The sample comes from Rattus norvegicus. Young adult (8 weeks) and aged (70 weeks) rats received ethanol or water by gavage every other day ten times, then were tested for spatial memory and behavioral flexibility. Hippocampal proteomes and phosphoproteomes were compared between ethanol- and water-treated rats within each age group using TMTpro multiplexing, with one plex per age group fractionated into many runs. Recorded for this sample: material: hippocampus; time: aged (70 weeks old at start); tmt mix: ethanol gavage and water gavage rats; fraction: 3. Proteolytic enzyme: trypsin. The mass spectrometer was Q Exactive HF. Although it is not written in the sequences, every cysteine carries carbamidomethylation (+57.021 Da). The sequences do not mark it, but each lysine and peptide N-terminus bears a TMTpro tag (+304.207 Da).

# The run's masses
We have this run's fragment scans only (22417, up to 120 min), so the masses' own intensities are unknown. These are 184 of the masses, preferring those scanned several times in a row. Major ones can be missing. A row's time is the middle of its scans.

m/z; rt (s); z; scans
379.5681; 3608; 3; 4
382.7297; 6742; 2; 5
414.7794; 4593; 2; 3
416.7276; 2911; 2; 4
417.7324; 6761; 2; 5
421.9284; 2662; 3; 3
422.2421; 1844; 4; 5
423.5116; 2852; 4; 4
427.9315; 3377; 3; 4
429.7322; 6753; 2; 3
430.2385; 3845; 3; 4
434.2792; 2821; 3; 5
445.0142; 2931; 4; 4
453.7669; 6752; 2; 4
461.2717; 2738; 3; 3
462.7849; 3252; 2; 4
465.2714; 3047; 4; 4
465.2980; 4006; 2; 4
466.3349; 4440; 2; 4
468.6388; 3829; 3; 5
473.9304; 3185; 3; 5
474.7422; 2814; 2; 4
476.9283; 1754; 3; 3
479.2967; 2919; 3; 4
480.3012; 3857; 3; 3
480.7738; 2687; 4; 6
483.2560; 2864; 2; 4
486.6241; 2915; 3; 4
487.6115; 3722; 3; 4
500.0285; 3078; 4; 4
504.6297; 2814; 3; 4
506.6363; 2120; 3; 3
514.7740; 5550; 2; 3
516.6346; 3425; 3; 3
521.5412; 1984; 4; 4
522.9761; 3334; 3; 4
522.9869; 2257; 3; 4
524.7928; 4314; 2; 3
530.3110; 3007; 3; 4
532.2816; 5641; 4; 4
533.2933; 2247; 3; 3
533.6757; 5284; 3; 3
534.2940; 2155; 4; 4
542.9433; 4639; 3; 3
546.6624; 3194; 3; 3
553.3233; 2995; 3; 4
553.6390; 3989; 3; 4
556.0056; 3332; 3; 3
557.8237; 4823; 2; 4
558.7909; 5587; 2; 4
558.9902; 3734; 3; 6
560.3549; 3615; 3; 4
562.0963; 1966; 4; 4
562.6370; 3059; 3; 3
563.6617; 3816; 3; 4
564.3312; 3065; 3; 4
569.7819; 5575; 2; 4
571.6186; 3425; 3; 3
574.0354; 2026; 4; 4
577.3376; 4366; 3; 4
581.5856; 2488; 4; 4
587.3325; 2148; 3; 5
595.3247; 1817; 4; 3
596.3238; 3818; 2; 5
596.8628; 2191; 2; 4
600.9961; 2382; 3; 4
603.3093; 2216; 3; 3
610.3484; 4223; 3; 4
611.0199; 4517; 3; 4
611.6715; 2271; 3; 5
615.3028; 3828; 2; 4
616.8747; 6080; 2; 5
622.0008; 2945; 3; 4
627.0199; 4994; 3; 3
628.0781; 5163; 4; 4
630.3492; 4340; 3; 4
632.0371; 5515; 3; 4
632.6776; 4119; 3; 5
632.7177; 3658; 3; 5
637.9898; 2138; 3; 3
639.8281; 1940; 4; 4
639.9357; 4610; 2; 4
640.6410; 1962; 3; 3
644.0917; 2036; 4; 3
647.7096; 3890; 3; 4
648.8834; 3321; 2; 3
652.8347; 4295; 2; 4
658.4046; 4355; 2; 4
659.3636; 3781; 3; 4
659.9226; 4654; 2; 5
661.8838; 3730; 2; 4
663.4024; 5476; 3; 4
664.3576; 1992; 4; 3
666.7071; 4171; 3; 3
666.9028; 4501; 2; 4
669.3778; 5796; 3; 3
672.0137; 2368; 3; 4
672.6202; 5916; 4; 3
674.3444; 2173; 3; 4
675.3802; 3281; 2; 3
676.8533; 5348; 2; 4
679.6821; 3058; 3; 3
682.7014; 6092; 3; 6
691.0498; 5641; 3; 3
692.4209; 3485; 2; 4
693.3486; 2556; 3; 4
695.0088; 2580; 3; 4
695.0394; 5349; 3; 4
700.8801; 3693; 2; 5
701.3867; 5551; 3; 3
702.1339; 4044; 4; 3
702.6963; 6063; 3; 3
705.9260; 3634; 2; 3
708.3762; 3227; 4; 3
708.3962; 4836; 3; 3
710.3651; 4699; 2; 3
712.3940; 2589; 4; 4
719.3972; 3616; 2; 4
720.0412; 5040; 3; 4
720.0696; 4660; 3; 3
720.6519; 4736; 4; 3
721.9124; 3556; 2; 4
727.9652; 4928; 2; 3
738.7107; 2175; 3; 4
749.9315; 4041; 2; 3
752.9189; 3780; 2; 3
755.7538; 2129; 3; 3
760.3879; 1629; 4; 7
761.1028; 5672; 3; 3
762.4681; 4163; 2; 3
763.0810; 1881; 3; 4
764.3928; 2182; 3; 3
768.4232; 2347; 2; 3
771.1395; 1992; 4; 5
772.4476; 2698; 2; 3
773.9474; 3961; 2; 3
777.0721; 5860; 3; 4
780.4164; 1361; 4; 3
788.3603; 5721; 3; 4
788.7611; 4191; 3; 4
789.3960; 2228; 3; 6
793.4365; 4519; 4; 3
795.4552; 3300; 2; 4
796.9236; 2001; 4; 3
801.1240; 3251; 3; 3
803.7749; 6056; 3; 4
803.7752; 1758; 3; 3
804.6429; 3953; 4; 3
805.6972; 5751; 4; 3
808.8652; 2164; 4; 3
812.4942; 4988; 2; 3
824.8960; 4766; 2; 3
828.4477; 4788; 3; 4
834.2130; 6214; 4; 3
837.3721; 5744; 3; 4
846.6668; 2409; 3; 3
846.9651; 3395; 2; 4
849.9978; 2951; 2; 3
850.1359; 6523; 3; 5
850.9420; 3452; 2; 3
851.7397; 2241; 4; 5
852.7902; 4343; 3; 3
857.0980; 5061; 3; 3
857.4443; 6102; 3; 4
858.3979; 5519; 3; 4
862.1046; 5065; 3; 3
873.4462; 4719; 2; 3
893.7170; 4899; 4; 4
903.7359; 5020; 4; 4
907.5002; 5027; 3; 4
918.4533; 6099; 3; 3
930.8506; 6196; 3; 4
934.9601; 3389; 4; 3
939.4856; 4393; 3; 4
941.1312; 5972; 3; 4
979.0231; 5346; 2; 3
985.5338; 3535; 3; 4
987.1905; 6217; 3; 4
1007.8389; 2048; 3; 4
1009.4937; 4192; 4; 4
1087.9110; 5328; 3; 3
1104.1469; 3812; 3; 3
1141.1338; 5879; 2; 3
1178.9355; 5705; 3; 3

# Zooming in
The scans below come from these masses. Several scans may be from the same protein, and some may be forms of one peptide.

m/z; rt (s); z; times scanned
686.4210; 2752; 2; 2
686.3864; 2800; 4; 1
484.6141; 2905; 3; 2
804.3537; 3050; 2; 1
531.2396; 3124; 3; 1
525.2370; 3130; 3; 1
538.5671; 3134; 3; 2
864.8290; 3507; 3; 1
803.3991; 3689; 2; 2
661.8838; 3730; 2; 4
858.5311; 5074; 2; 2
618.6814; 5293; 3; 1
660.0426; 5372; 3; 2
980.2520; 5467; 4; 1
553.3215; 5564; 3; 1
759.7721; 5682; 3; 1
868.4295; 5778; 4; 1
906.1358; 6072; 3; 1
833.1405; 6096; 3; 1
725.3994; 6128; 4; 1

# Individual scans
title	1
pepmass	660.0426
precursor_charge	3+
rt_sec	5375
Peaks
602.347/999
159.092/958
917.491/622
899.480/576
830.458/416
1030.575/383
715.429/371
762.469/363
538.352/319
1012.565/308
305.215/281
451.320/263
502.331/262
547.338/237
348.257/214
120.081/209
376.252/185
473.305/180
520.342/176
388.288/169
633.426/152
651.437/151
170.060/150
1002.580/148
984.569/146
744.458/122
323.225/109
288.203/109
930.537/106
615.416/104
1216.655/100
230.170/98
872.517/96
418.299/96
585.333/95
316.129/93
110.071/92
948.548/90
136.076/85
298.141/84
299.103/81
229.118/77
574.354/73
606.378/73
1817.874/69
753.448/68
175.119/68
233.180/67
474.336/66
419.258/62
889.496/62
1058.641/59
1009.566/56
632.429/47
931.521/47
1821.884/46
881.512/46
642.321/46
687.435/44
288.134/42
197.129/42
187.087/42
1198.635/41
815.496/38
Assignment: no reliable match

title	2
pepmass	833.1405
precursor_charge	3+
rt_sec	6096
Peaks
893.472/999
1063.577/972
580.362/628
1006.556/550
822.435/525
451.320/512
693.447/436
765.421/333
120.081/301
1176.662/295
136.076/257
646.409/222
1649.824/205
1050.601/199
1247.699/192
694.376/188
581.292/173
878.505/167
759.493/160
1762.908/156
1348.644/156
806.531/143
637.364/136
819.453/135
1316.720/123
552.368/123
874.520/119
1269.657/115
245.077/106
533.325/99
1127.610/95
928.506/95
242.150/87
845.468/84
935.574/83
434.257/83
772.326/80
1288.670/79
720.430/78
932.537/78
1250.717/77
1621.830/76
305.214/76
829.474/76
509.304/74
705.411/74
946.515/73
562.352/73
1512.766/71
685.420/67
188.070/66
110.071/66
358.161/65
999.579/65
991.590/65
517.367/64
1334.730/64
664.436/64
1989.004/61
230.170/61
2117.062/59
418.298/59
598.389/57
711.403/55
Assignment: EM(+15.99)LQALGLASIDELIEK [0.99]
Source protein: Glycine cleavage system P protein (Gldc, A0A8I6AWV3)
Explained peaks: 893.472 (b5), 1063.577 (b7), 580.362 (y2), 1006.556 (b6), 822.435 (b4), 451.320 (y1), 693.447 (y3), 1176.662 (b8), 1050.601 (y6), 1247.699 (b9), 694.376 (b3), 581.292 (b2), 806.531 (y4), 1316.720 (b10-H2O), 245.077 (internal DE), 242.150 (internal LQ), 935.574 (y5), 434.257 (b1), 1250.717 (y8), 305.214 (cleaved tag), 829.474 (b5-CH4SO), 562.352 (y2-H2O), 358.161 (internal IDE), 999.579 (b7-CH4SO), 1334.730 (b10)

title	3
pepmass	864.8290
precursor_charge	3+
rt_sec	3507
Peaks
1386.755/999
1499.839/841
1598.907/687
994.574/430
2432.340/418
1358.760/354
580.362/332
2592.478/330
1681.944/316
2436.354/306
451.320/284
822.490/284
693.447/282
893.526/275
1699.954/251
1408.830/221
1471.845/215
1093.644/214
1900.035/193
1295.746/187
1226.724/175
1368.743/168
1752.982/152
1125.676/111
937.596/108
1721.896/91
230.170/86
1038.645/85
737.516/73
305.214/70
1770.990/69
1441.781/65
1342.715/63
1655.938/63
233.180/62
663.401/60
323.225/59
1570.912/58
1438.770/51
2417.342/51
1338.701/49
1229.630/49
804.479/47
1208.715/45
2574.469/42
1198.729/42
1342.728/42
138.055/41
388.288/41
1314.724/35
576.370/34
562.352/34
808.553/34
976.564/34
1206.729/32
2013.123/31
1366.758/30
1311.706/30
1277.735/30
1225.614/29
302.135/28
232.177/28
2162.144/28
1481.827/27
Assignment: KAETSTCIVTAEIEK [0.99]
Source protein: PHD finger protein 20-like protein 1 (Phf20l1, Q4V9H5)
Explained peaks: 1386.755 (b7), 1499.839 (b8), 1598.907 (b9), 994.574 (y6), 1358.760 (a7), 580.362 (y2), 2592.478 (p), 1681.944 (b10-H2O), 451.320 (y1), 822.490 (y4), 693.447 (y3), 893.526 (y5), 1699.954 (b10), 1471.845 (a8), 1093.644 (y7), 1900.035 (b12), 1226.724 (b6), 1368.743 (b7-H2O), 1752.982 (b11-H2O), 1125.676 (b5), 937.596 (b3), 1038.645 (b4), 737.516 (b1), 305.214 (cleaved tag), 1770.990 (b11), 1570.912 (a9), 804.479 (y4-H2O), 1208.715 (b6-H2O), 1198.729 (a6), 562.352 (y2-H2O), 808.553 (b2), 976.564 (y6-H2O), 1206.729 (y8), 2013.123 (b13), 1366.758 (y9), 302.135 (internal AET), 1481.827 (b8-H2O)

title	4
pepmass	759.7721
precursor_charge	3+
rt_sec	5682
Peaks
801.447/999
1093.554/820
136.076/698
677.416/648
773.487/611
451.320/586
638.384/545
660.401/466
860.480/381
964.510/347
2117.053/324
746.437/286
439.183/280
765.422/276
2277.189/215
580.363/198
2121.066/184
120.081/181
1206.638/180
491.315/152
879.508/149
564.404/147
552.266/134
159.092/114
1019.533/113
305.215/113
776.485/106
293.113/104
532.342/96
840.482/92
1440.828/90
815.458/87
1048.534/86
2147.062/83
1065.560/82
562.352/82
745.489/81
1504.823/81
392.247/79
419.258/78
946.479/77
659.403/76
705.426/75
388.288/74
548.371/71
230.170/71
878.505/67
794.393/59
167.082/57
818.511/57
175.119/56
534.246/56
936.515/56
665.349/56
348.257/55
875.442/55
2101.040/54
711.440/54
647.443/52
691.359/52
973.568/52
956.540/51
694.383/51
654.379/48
Assignment: NLQIPPEDLIEM(+15.99)LK [0.99]
Source protein: Secretogranin-2 (Scg2, P10362)
Explained peaks: 773.487 (b4), 451.320 (y1), 660.401 (b3), 564.404 (y2), 305.215 (cleaved tag), 776.485 (y4-CH4SO), 532.342 (b2), 840.482 (y4), 1440.828 (y10-CH4SO), 745.489 (a4), 1504.823 (y10), 419.258 (b1), 711.440 (y3), 647.443 (y3-CH4SO)
Probable second peptide in the scan: EQEVSAAWQALLDACAGR, charge 3, m/z 760.39; its peaks: 175.119 (y1), 534.246 (y5), 691.359 (b3), 875.442 (y8), 946.479 (y9), 1019.533 (b7)

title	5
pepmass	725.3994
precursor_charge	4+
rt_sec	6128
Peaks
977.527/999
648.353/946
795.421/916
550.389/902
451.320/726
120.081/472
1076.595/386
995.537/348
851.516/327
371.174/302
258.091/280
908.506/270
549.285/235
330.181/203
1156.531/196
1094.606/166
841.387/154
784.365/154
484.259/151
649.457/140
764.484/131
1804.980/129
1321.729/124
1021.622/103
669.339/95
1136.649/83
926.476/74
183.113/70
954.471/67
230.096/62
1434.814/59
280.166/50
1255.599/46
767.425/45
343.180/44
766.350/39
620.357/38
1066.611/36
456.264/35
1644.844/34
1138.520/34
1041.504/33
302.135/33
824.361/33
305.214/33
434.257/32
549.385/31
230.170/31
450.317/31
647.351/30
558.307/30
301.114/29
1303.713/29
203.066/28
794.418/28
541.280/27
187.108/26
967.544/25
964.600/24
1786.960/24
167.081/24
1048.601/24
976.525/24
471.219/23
Assignment: EDVFLSVPCILGQN(+0.98)GISDVVK [0.99]
Source protein: L-lactate dehydrogenase A chain (Ldha, P04642)
Explained peaks: 977.527 (b6-H2O), 648.353 (b3), 795.421 (b4), 550.389 (y2), 451.320 (y1), 120.081 (imm. F), 1076.595 (b7-H2O), 995.537 (b6), 851.516 (y5), 371.174 (internal PCI), 258.091 (internal PC), 908.506 (b5), 549.285 (b2), 1094.606 (b7), 484.259 (internal PCIL), 649.457 (y3), 764.484 (y4), 1804.980 (y14), 1321.729 (y10), 1021.622 (y7), 669.339 (internal PCILGQ), 1136.649 (y8), 230.096 (internal PC-CO), 1434.814 (y11), 767.425 (a4), 620.357 (a3), 1066.611 (a7), 302.135 (internal SDV), 305.214 (cleaved tag), 434.257 (b1), 301.114 (internal GQN(+0.98)), 1303.713 (y10-H2O), 203.066 (internal SD), 541.280 (internal PCILG), 187.108 (internal SV), 967.544 (a6), 964.600 (y6), 1786.960 (y14-H2O)

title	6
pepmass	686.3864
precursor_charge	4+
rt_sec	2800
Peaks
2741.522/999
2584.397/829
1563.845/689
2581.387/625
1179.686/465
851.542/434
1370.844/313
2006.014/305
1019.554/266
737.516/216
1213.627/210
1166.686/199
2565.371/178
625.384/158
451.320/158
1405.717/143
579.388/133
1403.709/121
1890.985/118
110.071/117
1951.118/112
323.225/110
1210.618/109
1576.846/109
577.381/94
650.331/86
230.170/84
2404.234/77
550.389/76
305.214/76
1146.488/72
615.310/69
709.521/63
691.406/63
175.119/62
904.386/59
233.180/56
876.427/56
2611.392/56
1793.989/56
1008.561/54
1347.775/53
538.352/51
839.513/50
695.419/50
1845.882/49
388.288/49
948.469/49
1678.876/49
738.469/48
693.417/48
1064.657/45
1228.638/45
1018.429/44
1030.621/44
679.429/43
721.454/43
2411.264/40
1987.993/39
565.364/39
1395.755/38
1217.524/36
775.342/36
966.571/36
Assignment: KPTEDPANDTVDFPKR [0.99]
Source protein: Catenin delta 1 (Ctnnd1, A0ABK0LIE1)
Explained peaks: 1563.845 (y11), 1179.686 (b5), 851.542 (y4), 2006.014 (y15), 737.516 (b1), 1166.686 (y7), 1576.846 (b9), 305.214 (cleaved tag), 709.521 (a1), 175.119 (y1), 1347.775 (b7), 1678.876 (y12), 1064.657 (b4), 1987.993 (y15-H2O), 1395.755 (y9), 966.571 (y5)

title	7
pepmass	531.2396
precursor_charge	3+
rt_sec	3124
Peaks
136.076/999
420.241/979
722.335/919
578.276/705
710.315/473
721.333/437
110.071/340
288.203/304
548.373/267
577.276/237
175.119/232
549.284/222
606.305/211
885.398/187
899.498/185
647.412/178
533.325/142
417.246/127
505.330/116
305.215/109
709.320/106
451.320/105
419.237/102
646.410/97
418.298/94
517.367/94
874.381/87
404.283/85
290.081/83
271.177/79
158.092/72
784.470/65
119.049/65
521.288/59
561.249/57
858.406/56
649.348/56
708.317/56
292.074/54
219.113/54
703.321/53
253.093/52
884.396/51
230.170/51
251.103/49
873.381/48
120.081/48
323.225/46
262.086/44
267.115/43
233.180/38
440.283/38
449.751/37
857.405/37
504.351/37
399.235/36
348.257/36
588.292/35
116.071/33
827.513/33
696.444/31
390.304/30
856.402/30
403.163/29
Assignment: DEGDYMCELR [0.99]
Source protein: Thy-1 membrane glycoprotein (Thy1, P01830)
Explained peaks: 136.076 (imm. Y), 420.241 (b1), 721.333 (b4), 288.203 (y2), 577.276 (y4), 175.119 (y1), 549.284 (b2), 606.305 (b3), 417.246 (y3), 305.215 (cleaved tag), 290.081 (internal CE), 271.177 (y2-NH3), 158.092 (y1-NH3), 521.288 (a2), 708.317 (y5), 703.321 (b4-H2O), 884.396 (b5), 262.086 (internal CE-CO), 399.235 (y3-H2O), 588.292 (b3-H2O), 856.402 (a5), 403.163 (internal CEL)

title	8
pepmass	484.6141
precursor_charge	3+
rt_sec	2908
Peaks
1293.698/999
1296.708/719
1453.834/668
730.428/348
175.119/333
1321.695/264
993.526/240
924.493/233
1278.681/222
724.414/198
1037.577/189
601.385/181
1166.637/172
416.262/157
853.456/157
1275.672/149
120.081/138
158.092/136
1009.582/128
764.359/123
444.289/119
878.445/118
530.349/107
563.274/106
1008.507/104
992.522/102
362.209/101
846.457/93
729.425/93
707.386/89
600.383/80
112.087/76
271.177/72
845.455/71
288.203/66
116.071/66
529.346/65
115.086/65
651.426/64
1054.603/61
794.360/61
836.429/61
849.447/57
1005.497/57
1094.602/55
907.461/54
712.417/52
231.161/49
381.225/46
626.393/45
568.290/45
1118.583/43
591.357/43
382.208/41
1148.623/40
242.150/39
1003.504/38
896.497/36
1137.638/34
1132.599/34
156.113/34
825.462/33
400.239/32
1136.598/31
Assignment: RFDEAIQLR [0.99]
Source protein: ATP-dependent 6-phosphofructokinase, liver type (Pfkl, P30835)
Explained peaks: 175.119 (y1), 416.262 (y3), 120.081 (imm. F), 158.092 (y1-NH3), 362.209 (b3++), 729.425 (y6), 600.383 (y5), 112.087 (imm. R-NH3), 271.177 (y2-NH3), 288.203 (y2), 529.346 (y4), 231.161 (b1++), 591.357 (b2-NH3)

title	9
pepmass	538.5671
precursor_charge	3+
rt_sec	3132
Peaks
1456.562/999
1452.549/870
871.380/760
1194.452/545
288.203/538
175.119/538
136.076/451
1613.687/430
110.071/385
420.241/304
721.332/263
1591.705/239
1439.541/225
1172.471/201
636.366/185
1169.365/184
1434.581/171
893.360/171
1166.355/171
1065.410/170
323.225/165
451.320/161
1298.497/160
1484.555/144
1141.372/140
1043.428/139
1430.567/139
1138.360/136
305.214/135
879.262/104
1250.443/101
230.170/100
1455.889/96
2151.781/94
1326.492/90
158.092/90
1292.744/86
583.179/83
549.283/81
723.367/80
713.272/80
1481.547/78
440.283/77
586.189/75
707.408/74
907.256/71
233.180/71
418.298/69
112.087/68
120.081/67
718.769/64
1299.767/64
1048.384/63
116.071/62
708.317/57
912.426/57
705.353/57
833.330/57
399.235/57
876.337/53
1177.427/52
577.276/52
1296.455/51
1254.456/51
Relative to scan 7, the neutral mass is about 21.98 Da heavier. The peaks in common include that scan's b1, b2, y1, y2, y4 and y5.
Assignment: DEGDYMCELR with a sodium ion in place of a proton (+21.982 Da) (unlocalised) [0.90]
Source protein: Thy-1 membrane glycoprotein (Thy1, P01830)
Explained peaks: 871.380 (y6), 1194.452 (y9), 288.203 (y2), 175.119 (y1), 136.076 (imm. Y), 1613.687 (p), 420.241 (b1), 1065.410 (y8), 1298.497 (a8), 305.214 (cleaved tag), 1326.492 (b8), 158.092 (y1-NH3), 549.283 (b2), 112.087 (imm. R-NH3), 1048.384 (y8-NH3), 708.317 (y5), 399.235 (y3-H2O), 1177.427 (y9-NH3), 577.276 (y4)

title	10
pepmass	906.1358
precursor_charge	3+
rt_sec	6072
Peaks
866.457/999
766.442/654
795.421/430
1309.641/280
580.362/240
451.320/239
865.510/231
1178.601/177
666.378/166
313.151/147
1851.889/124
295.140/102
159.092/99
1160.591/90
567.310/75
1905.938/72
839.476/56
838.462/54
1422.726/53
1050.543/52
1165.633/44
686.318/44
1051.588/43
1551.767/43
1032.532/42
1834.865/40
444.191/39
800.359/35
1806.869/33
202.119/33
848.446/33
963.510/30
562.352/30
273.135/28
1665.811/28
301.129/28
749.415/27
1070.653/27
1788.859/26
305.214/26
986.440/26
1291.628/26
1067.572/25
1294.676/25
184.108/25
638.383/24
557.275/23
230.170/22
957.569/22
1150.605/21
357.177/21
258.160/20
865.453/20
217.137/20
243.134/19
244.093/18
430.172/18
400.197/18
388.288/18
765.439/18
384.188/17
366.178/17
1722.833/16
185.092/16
Assignment: DFVEAPSQMLENWVWEK [0.99]
Source protein: Thimet oligopeptidase (Thop1, P24155)
Explained peaks: 866.457 (b5), 766.442 (y3), 795.421 (b4), 1309.641 (b9), 580.362 (y2), 451.320 (y1), 865.510 (y4), 1178.601 (b8), 666.378 (b3), 313.151 (internal PSQ), 1851.889 (b13), 295.140 (internal PSQ-H2O), 159.092 (imm. W), 1160.591 (b8-H2O), 567.310 (b2), 838.462 (a5), 1422.726 (b10), 1050.543 (b7), 1165.633 (y6), 686.318 (internal PSQMLE), 1051.588 (y5), 1551.767 (b11), 1032.532 (b7-H2O), 1834.865 (b13-NH3), 444.191 (internal PSQM), 848.446 (b5-H2O), 963.510 (b6), 562.352 (y2-H2O), 273.135 (internal NW-CO), 1665.811 (b12), 301.129 (internal NW), 749.415 (y3-NH3), 305.214 (cleaved tag), 1291.628 (b9-H2O), 1294.676 (y7), 638.383 (a3), 557.275 (internal PSQML), 1150.605 (a8), 357.177 (internal LEN), 243.134 (internal LE), 244.093 (internal EN), 430.172 (internal ENW), 400.197 (internal NWV), 384.188 (internal APSQ), 185.092 (internal PS)

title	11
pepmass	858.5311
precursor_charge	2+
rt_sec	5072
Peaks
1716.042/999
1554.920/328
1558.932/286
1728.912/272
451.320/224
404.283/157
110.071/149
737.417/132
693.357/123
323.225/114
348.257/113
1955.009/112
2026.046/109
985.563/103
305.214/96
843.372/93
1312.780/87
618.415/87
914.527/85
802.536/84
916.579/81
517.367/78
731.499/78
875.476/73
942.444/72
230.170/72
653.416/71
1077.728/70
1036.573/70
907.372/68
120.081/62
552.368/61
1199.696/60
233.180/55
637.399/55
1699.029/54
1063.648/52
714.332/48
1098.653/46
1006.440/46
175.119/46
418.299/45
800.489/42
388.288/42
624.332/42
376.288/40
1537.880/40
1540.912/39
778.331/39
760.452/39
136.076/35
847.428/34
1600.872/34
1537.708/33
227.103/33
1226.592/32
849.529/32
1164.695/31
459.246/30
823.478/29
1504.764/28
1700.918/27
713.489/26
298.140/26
Assignment: VLTLANFTTK [0.99]
Source protein: Thy-1 membrane glycoprotein (Thy1, P01830)
Explained peaks: 451.320 (y1), 404.283 (b1), 985.563 (y6), 305.214 (cleaved tag), 1312.780 (y9), 618.415 (b3), 914.527 (y5), 802.536 (b5), 916.579 (b6), 517.367 (b2), 731.499 (b4), 653.416 (y3), 120.081 (imm. F), 552.368 (y2), 1199.696 (y8), 1063.648 (b7), 1098.653 (y7), 800.489 (y4), 376.288 (a1), 849.529 (p-H2O++), 1164.695 (b8), 713.489 (b4-H2O)

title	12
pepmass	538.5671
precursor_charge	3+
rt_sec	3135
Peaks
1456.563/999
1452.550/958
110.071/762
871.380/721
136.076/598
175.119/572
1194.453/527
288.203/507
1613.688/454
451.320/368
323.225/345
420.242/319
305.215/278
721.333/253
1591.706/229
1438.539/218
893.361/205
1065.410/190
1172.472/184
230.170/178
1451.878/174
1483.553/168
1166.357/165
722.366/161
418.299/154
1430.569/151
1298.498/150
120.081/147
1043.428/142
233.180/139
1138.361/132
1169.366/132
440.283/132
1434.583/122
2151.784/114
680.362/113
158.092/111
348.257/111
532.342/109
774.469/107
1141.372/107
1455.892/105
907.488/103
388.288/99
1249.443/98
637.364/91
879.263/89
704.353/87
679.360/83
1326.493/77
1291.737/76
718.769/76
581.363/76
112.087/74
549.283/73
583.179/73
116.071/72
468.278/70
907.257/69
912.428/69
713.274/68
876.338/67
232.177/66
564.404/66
The same precursor as scan 9 and at about the same time. Shared peaks include scan 9's b1, b2, b8, y1, y2, y6, y8 and y9.
Assignment: DEGDYMCELR and a sodium ion in place of a proton (+21.982 Da), position not fixed by the fragments [0.90]
Source protein: Thy-1 membrane glycoprotein (Thy1, P01830)
Explained peaks: 871.380 (y6), 136.076 (imm. Y), 175.119 (y1), 1194.453 (y9), 288.203 (y2), 1613.688 (p), 420.242 (b1), 305.215 (cleaved tag), 1065.410 (y8), 1298.498 (a8), 158.092 (y1-NH3), 1326.493 (b8), 112.087 (imm. R-NH3), 549.283 (b2)

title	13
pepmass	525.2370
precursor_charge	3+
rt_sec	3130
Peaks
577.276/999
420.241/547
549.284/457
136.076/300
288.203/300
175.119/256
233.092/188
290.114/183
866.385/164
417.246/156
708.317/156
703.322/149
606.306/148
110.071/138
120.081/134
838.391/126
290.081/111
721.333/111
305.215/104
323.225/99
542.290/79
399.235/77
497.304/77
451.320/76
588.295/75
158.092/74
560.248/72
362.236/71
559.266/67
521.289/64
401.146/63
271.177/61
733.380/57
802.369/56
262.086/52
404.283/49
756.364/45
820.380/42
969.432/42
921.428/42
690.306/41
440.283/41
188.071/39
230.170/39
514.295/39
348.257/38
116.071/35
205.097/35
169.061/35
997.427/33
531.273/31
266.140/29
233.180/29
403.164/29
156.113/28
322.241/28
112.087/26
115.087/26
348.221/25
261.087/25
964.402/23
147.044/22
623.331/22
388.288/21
Relative to scan 7, the neutral mass is about 18.01 Da lighter. Recurring here: scan 7's b1, b2, b3, y1, y2, y3, y4 and y5. Moved by the same mass: that scan's b4 to 703.322, b5 to 866.385.
Assignment: DEGD(-18.01)YMCELR [0.75]; alternatively DE(-18.01)GDYMCELR [0.10]
Source protein: Thy-1 membrane glycoprotein (Thy1, P01830)
Explained peaks (first sequence): 577.276 (y4), 420.241 (b1), 549.284 (b2), 136.076 (imm. Y), 288.203 (y2), 175.119 (y1), 233.092 (internal D(-18.01)Y-CO), 866.385 (b5), 417.246 (y3), 708.317 (y5), 703.322 (b4), 606.306 (b3), 838.391 (a5), 290.081 (internal CE), 305.215 (cleaved tag), 399.235 (y3-H2O), 588.295 (b3-H2O), 158.092 (y1-NH3), 560.248 (y4-NH3), 559.266 (y4-H2O), 521.289 (a2), 271.177 (y2-NH3), 262.086 (internal CE-CO), 969.432 (a6), 690.306 (y5-H2O), 997.427 (b6), 531.273 (b2-H2O), 403.164 (internal CEL), 112.087 (imm. R-NH3), 261.087 (internal D(-18.01)Y)

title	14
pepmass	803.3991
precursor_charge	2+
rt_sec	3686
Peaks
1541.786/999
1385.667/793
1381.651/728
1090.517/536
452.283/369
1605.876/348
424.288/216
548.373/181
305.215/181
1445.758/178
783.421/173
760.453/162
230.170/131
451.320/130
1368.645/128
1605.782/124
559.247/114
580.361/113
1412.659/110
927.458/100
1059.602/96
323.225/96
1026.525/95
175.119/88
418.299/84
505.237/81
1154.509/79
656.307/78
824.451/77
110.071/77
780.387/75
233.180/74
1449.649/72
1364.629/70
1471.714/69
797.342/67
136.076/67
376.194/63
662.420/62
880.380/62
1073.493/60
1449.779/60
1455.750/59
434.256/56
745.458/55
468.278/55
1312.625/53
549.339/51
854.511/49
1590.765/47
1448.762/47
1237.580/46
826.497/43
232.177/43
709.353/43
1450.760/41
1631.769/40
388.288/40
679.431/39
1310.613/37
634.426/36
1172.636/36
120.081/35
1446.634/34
Assignment: FPLM(+15.99)YEENSR [0.90]
Source protein: Secretogranin-2 (Scg2, P10362)
Explained peaks: 1090.517 (y9-CH4SO), 452.283 (b1), 424.288 (a1), 305.215 (cleaved tag), 1605.782 (p), 175.119 (y1), 505.237 (y4), 1154.509 (y9), 797.342 (y6), 136.076 (imm. Y), 376.194 (y3), 662.420 (b3), 880.380 (y7-CH4SO), 745.458 (b4-CH4SO), 549.339 (b2), 634.426 (a3), 120.081 (imm. F)

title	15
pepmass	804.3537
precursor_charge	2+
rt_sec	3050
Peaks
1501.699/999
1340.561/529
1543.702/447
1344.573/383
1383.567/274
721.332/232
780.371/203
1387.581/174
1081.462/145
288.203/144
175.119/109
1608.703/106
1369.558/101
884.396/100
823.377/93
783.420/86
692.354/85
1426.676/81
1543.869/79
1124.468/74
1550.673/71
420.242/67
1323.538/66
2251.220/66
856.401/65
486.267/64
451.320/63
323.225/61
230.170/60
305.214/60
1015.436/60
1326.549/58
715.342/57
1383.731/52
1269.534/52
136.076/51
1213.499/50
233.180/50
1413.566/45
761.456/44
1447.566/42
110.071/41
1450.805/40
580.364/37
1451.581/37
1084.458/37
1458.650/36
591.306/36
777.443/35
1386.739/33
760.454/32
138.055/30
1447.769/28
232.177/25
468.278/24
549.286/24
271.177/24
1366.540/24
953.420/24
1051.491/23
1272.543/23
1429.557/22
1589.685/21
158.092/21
Relative to scan 7, this peptide measures about 16.00 Da heavier. The peaks in common include scan 7's b1, b2, b4, b5, y1 and y2.
Assignment: DEGDYM(+15.99)CELR [0.90]
Source protein: Thy-1 membrane glycoprotein (Thy1, P01830)
Explained peaks: 721.332 (b4), 288.203 (y2), 175.119 (y1), 884.396 (b5), 823.377 (y6-CH4SO), 1124.468 (y9-CH4SO), 420.242 (b1), 856.401 (a5), 305.214 (cleaved tag), 136.076 (imm. Y), 549.286 (b2), 271.177 (y2-NH3), 158.092 (y1-NH3)

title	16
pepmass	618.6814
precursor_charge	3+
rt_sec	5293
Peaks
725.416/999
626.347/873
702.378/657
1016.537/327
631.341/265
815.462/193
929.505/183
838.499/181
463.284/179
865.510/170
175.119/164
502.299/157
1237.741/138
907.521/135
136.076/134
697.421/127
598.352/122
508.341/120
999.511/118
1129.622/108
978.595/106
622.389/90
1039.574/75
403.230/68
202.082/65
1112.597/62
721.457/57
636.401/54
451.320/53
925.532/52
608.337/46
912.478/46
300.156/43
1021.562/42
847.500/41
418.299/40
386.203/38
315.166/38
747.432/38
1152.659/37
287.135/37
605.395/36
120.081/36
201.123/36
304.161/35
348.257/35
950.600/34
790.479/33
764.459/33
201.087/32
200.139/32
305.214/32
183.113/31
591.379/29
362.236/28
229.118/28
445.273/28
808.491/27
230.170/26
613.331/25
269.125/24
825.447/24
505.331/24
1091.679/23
Assignment: GTYVLSNLAEVVER [0.99]
Source protein: F-box protein 22 (Fbxo22, Q32Q88)
Explained peaks: 725.416 (b4), 626.347 (b3), 702.378 (y6), 1016.537 (y9), 631.341 (y5), 815.462 (y7), 929.505 (y8), 838.499 (b5), 463.284 (b2), 175.119 (y1), 502.299 (y4), 907.521 (b6-H2O), 136.076 (imm. Y), 697.421 (a4), 598.352 (a3), 999.511 (y9-NH3), 1129.622 (y10), 1039.574 (b7), 403.230 (y3), 202.082 (internal SN), 1112.597 (y10-NH3), 925.532 (b6), 608.337 (b3-H2O), 912.478 (y8-NH3), 300.156 (internal AEV), 1021.562 (b7-H2O), 386.203 (y3-NH3), 315.166 (internal LSN), 1152.659 (b8), 287.135 (y2-NH3), 201.123 (internal LS), 304.161 (y2), 201.087 (internal AE), 305.214 (cleaved tag), 183.113 (internal LS-H2O), 362.236 (b1), 229.118 (internal EV), 445.273 (b2-H2O), 613.331 (y5-H2O)

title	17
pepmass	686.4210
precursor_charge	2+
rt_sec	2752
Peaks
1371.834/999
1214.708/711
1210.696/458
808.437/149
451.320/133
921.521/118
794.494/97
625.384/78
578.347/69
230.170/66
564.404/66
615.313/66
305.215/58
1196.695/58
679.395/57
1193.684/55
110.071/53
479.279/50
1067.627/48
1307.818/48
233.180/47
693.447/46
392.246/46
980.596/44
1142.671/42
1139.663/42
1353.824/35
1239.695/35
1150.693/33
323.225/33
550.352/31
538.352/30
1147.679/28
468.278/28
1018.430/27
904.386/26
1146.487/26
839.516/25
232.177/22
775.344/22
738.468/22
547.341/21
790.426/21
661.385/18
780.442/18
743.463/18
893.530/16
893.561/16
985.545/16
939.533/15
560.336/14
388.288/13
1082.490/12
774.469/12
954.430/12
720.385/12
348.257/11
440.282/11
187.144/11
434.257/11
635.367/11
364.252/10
Assignment: SSVTELK [0.99]
Source protein: ATP-dependent 6-phosphofructokinase, liver type (Pfkl, P30835)
Explained peaks: 1371.834 (p), 808.437 (b5), 451.320 (y1), 921.521 (b6), 794.494 (y4), 578.347 (b3), 564.404 (y2), 305.215 (cleaved tag), 679.395 (b4), 479.279 (b2), 693.447 (y3), 392.246 (b1), 980.596 (y6), 550.352 (a3), 790.426 (b5-H2O), 661.385 (b4-H2O), 780.442 (a5), 893.530 (a6), 893.561 (y5), 560.336 (b3-H2O), 364.252 (a1)

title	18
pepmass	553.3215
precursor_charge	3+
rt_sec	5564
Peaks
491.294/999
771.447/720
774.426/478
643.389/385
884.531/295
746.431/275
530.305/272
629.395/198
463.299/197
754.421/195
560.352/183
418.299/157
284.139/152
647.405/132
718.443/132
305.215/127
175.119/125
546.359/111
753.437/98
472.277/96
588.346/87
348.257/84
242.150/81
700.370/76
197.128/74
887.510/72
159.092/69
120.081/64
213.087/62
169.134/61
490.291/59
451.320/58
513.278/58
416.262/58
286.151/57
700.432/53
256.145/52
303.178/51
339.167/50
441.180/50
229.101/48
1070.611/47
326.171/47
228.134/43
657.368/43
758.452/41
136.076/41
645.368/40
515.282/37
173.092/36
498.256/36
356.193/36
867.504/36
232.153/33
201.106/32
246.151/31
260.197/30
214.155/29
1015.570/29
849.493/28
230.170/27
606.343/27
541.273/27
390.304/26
Assignment: WPWIQINLQR [0.99]
Source protein: EGF-like repeat and discoidin I-like domain-containing protein 3 (Edil3, A6I4M7)
Explained peaks: 491.294 (b1), 771.447 (y6), 774.426 (b3), 643.389 (y5), 884.531 (y7), 746.431 (a3), 530.305 (y4), 463.299 (a1), 754.421 (y6-NH3), 560.352 (a2), 284.139 (internal PW), 305.215 (cleaved tag), 175.119 (y1), 588.346 (b2), 242.150 (internal IQ), 887.510 (b4), 159.092 (imm. W), 513.278 (y4-NH3), 416.262 (y3), 286.151 (y2-NH3), 256.145 (internal PW-CO), 303.178 (y2), 1070.611 (y8), 228.134 (internal IN), 356.193 (internal QIN), 867.504 (y7-NH3), 214.155 (internal IQ-CO), 1015.570 (b5)

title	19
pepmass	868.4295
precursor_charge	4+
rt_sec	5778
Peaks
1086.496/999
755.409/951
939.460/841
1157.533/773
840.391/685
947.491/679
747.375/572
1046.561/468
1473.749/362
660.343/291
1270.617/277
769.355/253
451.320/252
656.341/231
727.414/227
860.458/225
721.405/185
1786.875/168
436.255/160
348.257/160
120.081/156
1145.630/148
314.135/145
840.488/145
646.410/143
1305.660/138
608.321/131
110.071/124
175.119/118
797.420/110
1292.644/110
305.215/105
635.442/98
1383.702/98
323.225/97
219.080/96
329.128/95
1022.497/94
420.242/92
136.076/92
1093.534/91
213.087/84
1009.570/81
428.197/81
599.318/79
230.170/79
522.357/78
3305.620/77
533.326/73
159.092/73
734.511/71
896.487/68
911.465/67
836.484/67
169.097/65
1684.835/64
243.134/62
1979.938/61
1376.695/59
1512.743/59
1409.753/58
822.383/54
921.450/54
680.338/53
Assignment: MGM(+15.99)EAVM(+15.99)ALLEATPDTPACVVSLSGNQSVR [0.95]
Source protein: ATP-dependent 6-phosphofructokinase, liver type (Pfkl, P30835)
Explained peaks: 1086.496 (b7), 939.460 (b6), 1157.533 (b8), 840.391 (b5), 947.491 (y9), 747.375 (y7), 1046.561 (y10), 1473.749 (y14), 660.343 (y6), 1270.617 (b9), 769.355 (b4), 860.458 (y8), 1786.875 (y17), 436.255 (b1), 1145.630 (y11), 314.135 (internal TPD), 1305.660 (y12), 175.119 (y1), 305.215 (cleaved tag), 1383.702 (b10), 219.080 (internal M(+15.99)A), 329.128 (internal PAC), 1022.497 (b7-CH4SO), 1093.534 (b8-CH4SO), 213.087 (internal PD), 428.197 (internal PACV), 911.465 (a6), 169.097 (internal PA), 1684.835 (b13), 243.134 (internal LE), 1979.938 (b16-H2O), 1376.695 (y13), 1512.743 (b11), 822.383 (b5-H2O), 921.450 (b6-H2O), 680.338 (y13-NH3++)

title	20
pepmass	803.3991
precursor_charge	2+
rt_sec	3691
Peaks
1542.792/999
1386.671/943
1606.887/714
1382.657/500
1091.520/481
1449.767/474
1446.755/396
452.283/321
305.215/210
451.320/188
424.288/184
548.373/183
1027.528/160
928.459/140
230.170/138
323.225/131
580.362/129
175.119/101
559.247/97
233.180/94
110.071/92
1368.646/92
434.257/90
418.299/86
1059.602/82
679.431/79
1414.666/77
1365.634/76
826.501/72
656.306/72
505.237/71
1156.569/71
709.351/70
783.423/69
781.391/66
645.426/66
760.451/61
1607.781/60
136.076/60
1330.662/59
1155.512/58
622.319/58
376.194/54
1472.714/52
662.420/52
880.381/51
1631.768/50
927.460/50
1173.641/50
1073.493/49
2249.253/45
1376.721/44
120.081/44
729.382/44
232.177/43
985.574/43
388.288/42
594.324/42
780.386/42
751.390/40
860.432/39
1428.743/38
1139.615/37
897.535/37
Same precursor as scan 14 and at about the same time. Shared peaks include that scan's b1, b3, y1, y3 and y4.
Assignment: FPLM(+15.99)YEENSR [0.90]
Source protein: Secretogranin-2 (Scg2, P10362)
Explained peaks: 452.283 (b1), 305.215 (cleaved tag), 424.288 (a1), 175.119 (y1), 505.237 (y4), 136.076 (imm. Y), 376.194 (y3), 662.420 (b3), 880.381 (y7-CH4SO), 120.081 (imm. F)

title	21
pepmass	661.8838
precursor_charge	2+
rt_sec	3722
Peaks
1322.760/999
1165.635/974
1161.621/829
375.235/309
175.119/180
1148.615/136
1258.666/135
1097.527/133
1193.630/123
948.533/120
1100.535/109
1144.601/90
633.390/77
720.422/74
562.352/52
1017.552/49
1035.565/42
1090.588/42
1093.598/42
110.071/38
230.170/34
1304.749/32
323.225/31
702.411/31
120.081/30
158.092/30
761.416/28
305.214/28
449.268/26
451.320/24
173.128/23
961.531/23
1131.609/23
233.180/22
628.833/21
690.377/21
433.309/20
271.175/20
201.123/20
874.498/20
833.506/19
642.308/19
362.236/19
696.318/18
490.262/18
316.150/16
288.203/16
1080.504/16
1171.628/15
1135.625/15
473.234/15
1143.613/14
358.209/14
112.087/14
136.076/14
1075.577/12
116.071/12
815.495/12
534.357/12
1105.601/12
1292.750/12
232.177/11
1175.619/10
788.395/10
Assignment: GSLASLDSLR [0.99]
Source protein: Catenin delta 1 (Ctnnd1, A0ABK0LIE1)
Explained peaks: 1322.760 (p), 375.235 (y3), 175.119 (y1), 948.533 (b7), 633.390 (b4), 720.422 (b5), 562.352 (b3), 1017.552 (b8-H2O), 1035.565 (b8), 702.411 (b5-H2O), 158.092 (y1-NH3), 761.416 (y7), 305.214 (cleaved tag), 449.268 (b2), 961.531 (y9), 690.377 (y6), 271.175 (y2-NH3), 874.498 (y8), 833.506 (b6), 362.236 (b1), 490.262 (y4), 316.150 (internal SLD), 288.203 (y2), 473.234 (y4-NH3), 358.209 (y3-NH3), 112.087 (imm. R-NH3), 815.495 (b6-H2O), 534.357 (a3)

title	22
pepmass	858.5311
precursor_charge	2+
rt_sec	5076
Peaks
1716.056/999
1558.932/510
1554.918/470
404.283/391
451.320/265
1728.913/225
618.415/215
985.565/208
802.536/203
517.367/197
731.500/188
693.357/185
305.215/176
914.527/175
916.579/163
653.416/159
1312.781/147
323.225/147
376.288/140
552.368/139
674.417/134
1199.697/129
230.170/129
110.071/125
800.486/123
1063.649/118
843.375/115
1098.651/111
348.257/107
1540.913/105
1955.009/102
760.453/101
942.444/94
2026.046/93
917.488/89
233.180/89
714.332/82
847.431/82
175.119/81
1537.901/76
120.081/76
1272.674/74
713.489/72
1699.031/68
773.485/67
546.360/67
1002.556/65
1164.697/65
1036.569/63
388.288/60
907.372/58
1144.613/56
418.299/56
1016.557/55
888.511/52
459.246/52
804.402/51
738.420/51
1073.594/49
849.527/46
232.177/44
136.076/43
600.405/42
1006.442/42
The same precursor as scan 11 and at about the same time. Shared peaks include scan 11's y2, y3, y4, y5, y6, y7, y8 and y9.
Assignment: VLTLANFTTK [0.99]
Source protein: Thy-1 membrane glycoprotein (Thy1, P01830)
Explained peaks: 1716.056 (p), 404.283 (b1), 451.320 (y1), 618.415 (b3), 985.565 (y6), 802.536 (b5), 517.367 (b2), 731.500 (b4), 305.215 (cleaved tag), 914.527 (y5), 916.579 (b6), 653.416 (y3), 1312.781 (y9), 376.288 (a1), 552.368 (y2), 1199.697 (y8), 800.486 (y4), 1063.649 (b7), 1098.651 (y7), 120.081 (imm. F), 713.489 (b4-H2O), 1164.697 (b8), 849.527 (p-H2O++), 600.405 (b3-H2O)

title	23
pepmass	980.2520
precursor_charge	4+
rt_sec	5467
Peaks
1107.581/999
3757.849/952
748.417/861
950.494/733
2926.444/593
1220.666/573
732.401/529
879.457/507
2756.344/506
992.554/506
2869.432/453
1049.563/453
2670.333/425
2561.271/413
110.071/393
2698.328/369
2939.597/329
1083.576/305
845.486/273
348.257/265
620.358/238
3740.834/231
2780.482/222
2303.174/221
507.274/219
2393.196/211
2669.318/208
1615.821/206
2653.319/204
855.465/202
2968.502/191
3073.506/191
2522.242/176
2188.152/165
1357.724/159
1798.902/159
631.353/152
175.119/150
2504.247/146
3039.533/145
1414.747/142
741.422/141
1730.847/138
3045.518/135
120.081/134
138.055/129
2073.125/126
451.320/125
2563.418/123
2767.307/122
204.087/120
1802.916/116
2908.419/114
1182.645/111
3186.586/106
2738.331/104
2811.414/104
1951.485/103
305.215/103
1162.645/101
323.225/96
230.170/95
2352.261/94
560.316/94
Assignment: SDLQMAVLSFEKDDDSNGHIDFITAASNLR [0.99]
Source protein: Ubiquitin-like modifier activating enzyme 6 (Uba6, A0ABK0LTY5)
Explained peaks: 1107.581 (y10), 748.417 (b4), 950.494 (b6), 2926.444 (b21), 1220.666 (y11), 732.401 (y7), 879.457 (b5), 2756.344 (y22), 992.554 (y9), 2869.432 (y23), 1049.563 (b7), 2670.333 (a19), 2561.271 (b18), 110.071 (imm. H), 2698.328 (b19), 845.486 (y8), 620.358 (b3), 2303.174 (b15), 507.274 (b2), 2393.196 (y19), 2669.318 (y21), 1615.821 (y15), 2968.502 (y24), 3073.506 (b22), 2522.242 (y20), 2188.152 (b14), 1357.724 (y12), 631.353 (y6), 175.119 (y1), 2504.247 (b17), 3039.533 (y25), 1414.747 (y13), 1730.847 (y16), 3045.518 (a22), 120.081 (imm. F), 2073.125 (b13), 2908.419 (b21-H2O), 3186.586 (b23), 2738.331 (y22-H2O), 2811.414 (b20), 305.215 (cleaved tag), 1162.645 (b8), 560.316 (y5)

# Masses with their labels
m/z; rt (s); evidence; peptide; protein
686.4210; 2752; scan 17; SSVTELK; Pfkl
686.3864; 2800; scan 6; KPTEDPANDTVDFPKR; Ctnnd1
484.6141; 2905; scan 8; RFDEAIQLR; Pfkl
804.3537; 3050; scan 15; DEGDYM(+15.99)CELR; Thy1
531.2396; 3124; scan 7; DEGDYMCELR; Thy1
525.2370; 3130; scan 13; DEGD(-18.01)YMCELR (site uncertain); Thy1
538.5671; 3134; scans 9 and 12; DEGDYMCELR plus a sodium ion in place of a proton (+21.982 Da), site not determined; Thy1
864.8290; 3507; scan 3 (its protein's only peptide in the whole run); KAETSTCIVTAEIEK; Phf20l1 (rests on one peptide)
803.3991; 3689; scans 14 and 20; FPLM(+15.99)YEENSR; Scg2
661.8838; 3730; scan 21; GSLASLDSLR; Ctnnd1
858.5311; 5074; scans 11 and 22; VLTLANFTTK; Thy1
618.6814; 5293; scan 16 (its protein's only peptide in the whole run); GTYVLSNLAEVVER; Fbxo22 (rests on one peptide)
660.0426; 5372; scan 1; no label; -
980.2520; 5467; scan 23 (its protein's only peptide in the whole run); SDLQMAVLSFEKDDDSNGHIDFITAASNLR; Uba6 (rests on one peptide)
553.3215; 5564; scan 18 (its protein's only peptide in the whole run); WPWIQINLQR; Edil3 (rests on one peptide)
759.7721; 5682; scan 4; NLQIPPEDLIEM(+15.99)LK; Scg2
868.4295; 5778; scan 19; MGM(+15.99)EAVM(+15.99)ALLEATPDTPACVVSLSGNQSVR; Pfkl
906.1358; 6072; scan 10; DFVEAPSQMLENWVWEK; Thop1
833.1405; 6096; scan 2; EM(+15.99)LQALGLASIDELIEK; Gldc
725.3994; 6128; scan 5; EDVFLSVPCILGQN(+0.98)GISDVVK; Ldha

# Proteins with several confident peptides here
- Scans 4, 14 and 20: 2 peptides of Secretogranin-2 (Scg2, P10362). These scans cover residues 168-177 and 359-372 of its 619 residues.
- Scans 6 and 21: 2 peptides of Catenin delta 1 (Ctnnd1, A0ABK0LIE1). These scans cover residues 345-354 and 634-649 of its 967 residues.
- Scans 7, 9, 11, 12, 13, 15 and 22: 2 peptides of Thy-1 membrane glycoprotein (Thy1, P01830). These scans cover residues 88-107 of its 161 residues.
- Scans 8, 17 and 19: 3 peptides of ATP-dependent 6-phosphofructokinase, liver type (Pfkl, P30835). These scans cover residues 316-345, 366-374 and 720-726 of its 780 residues.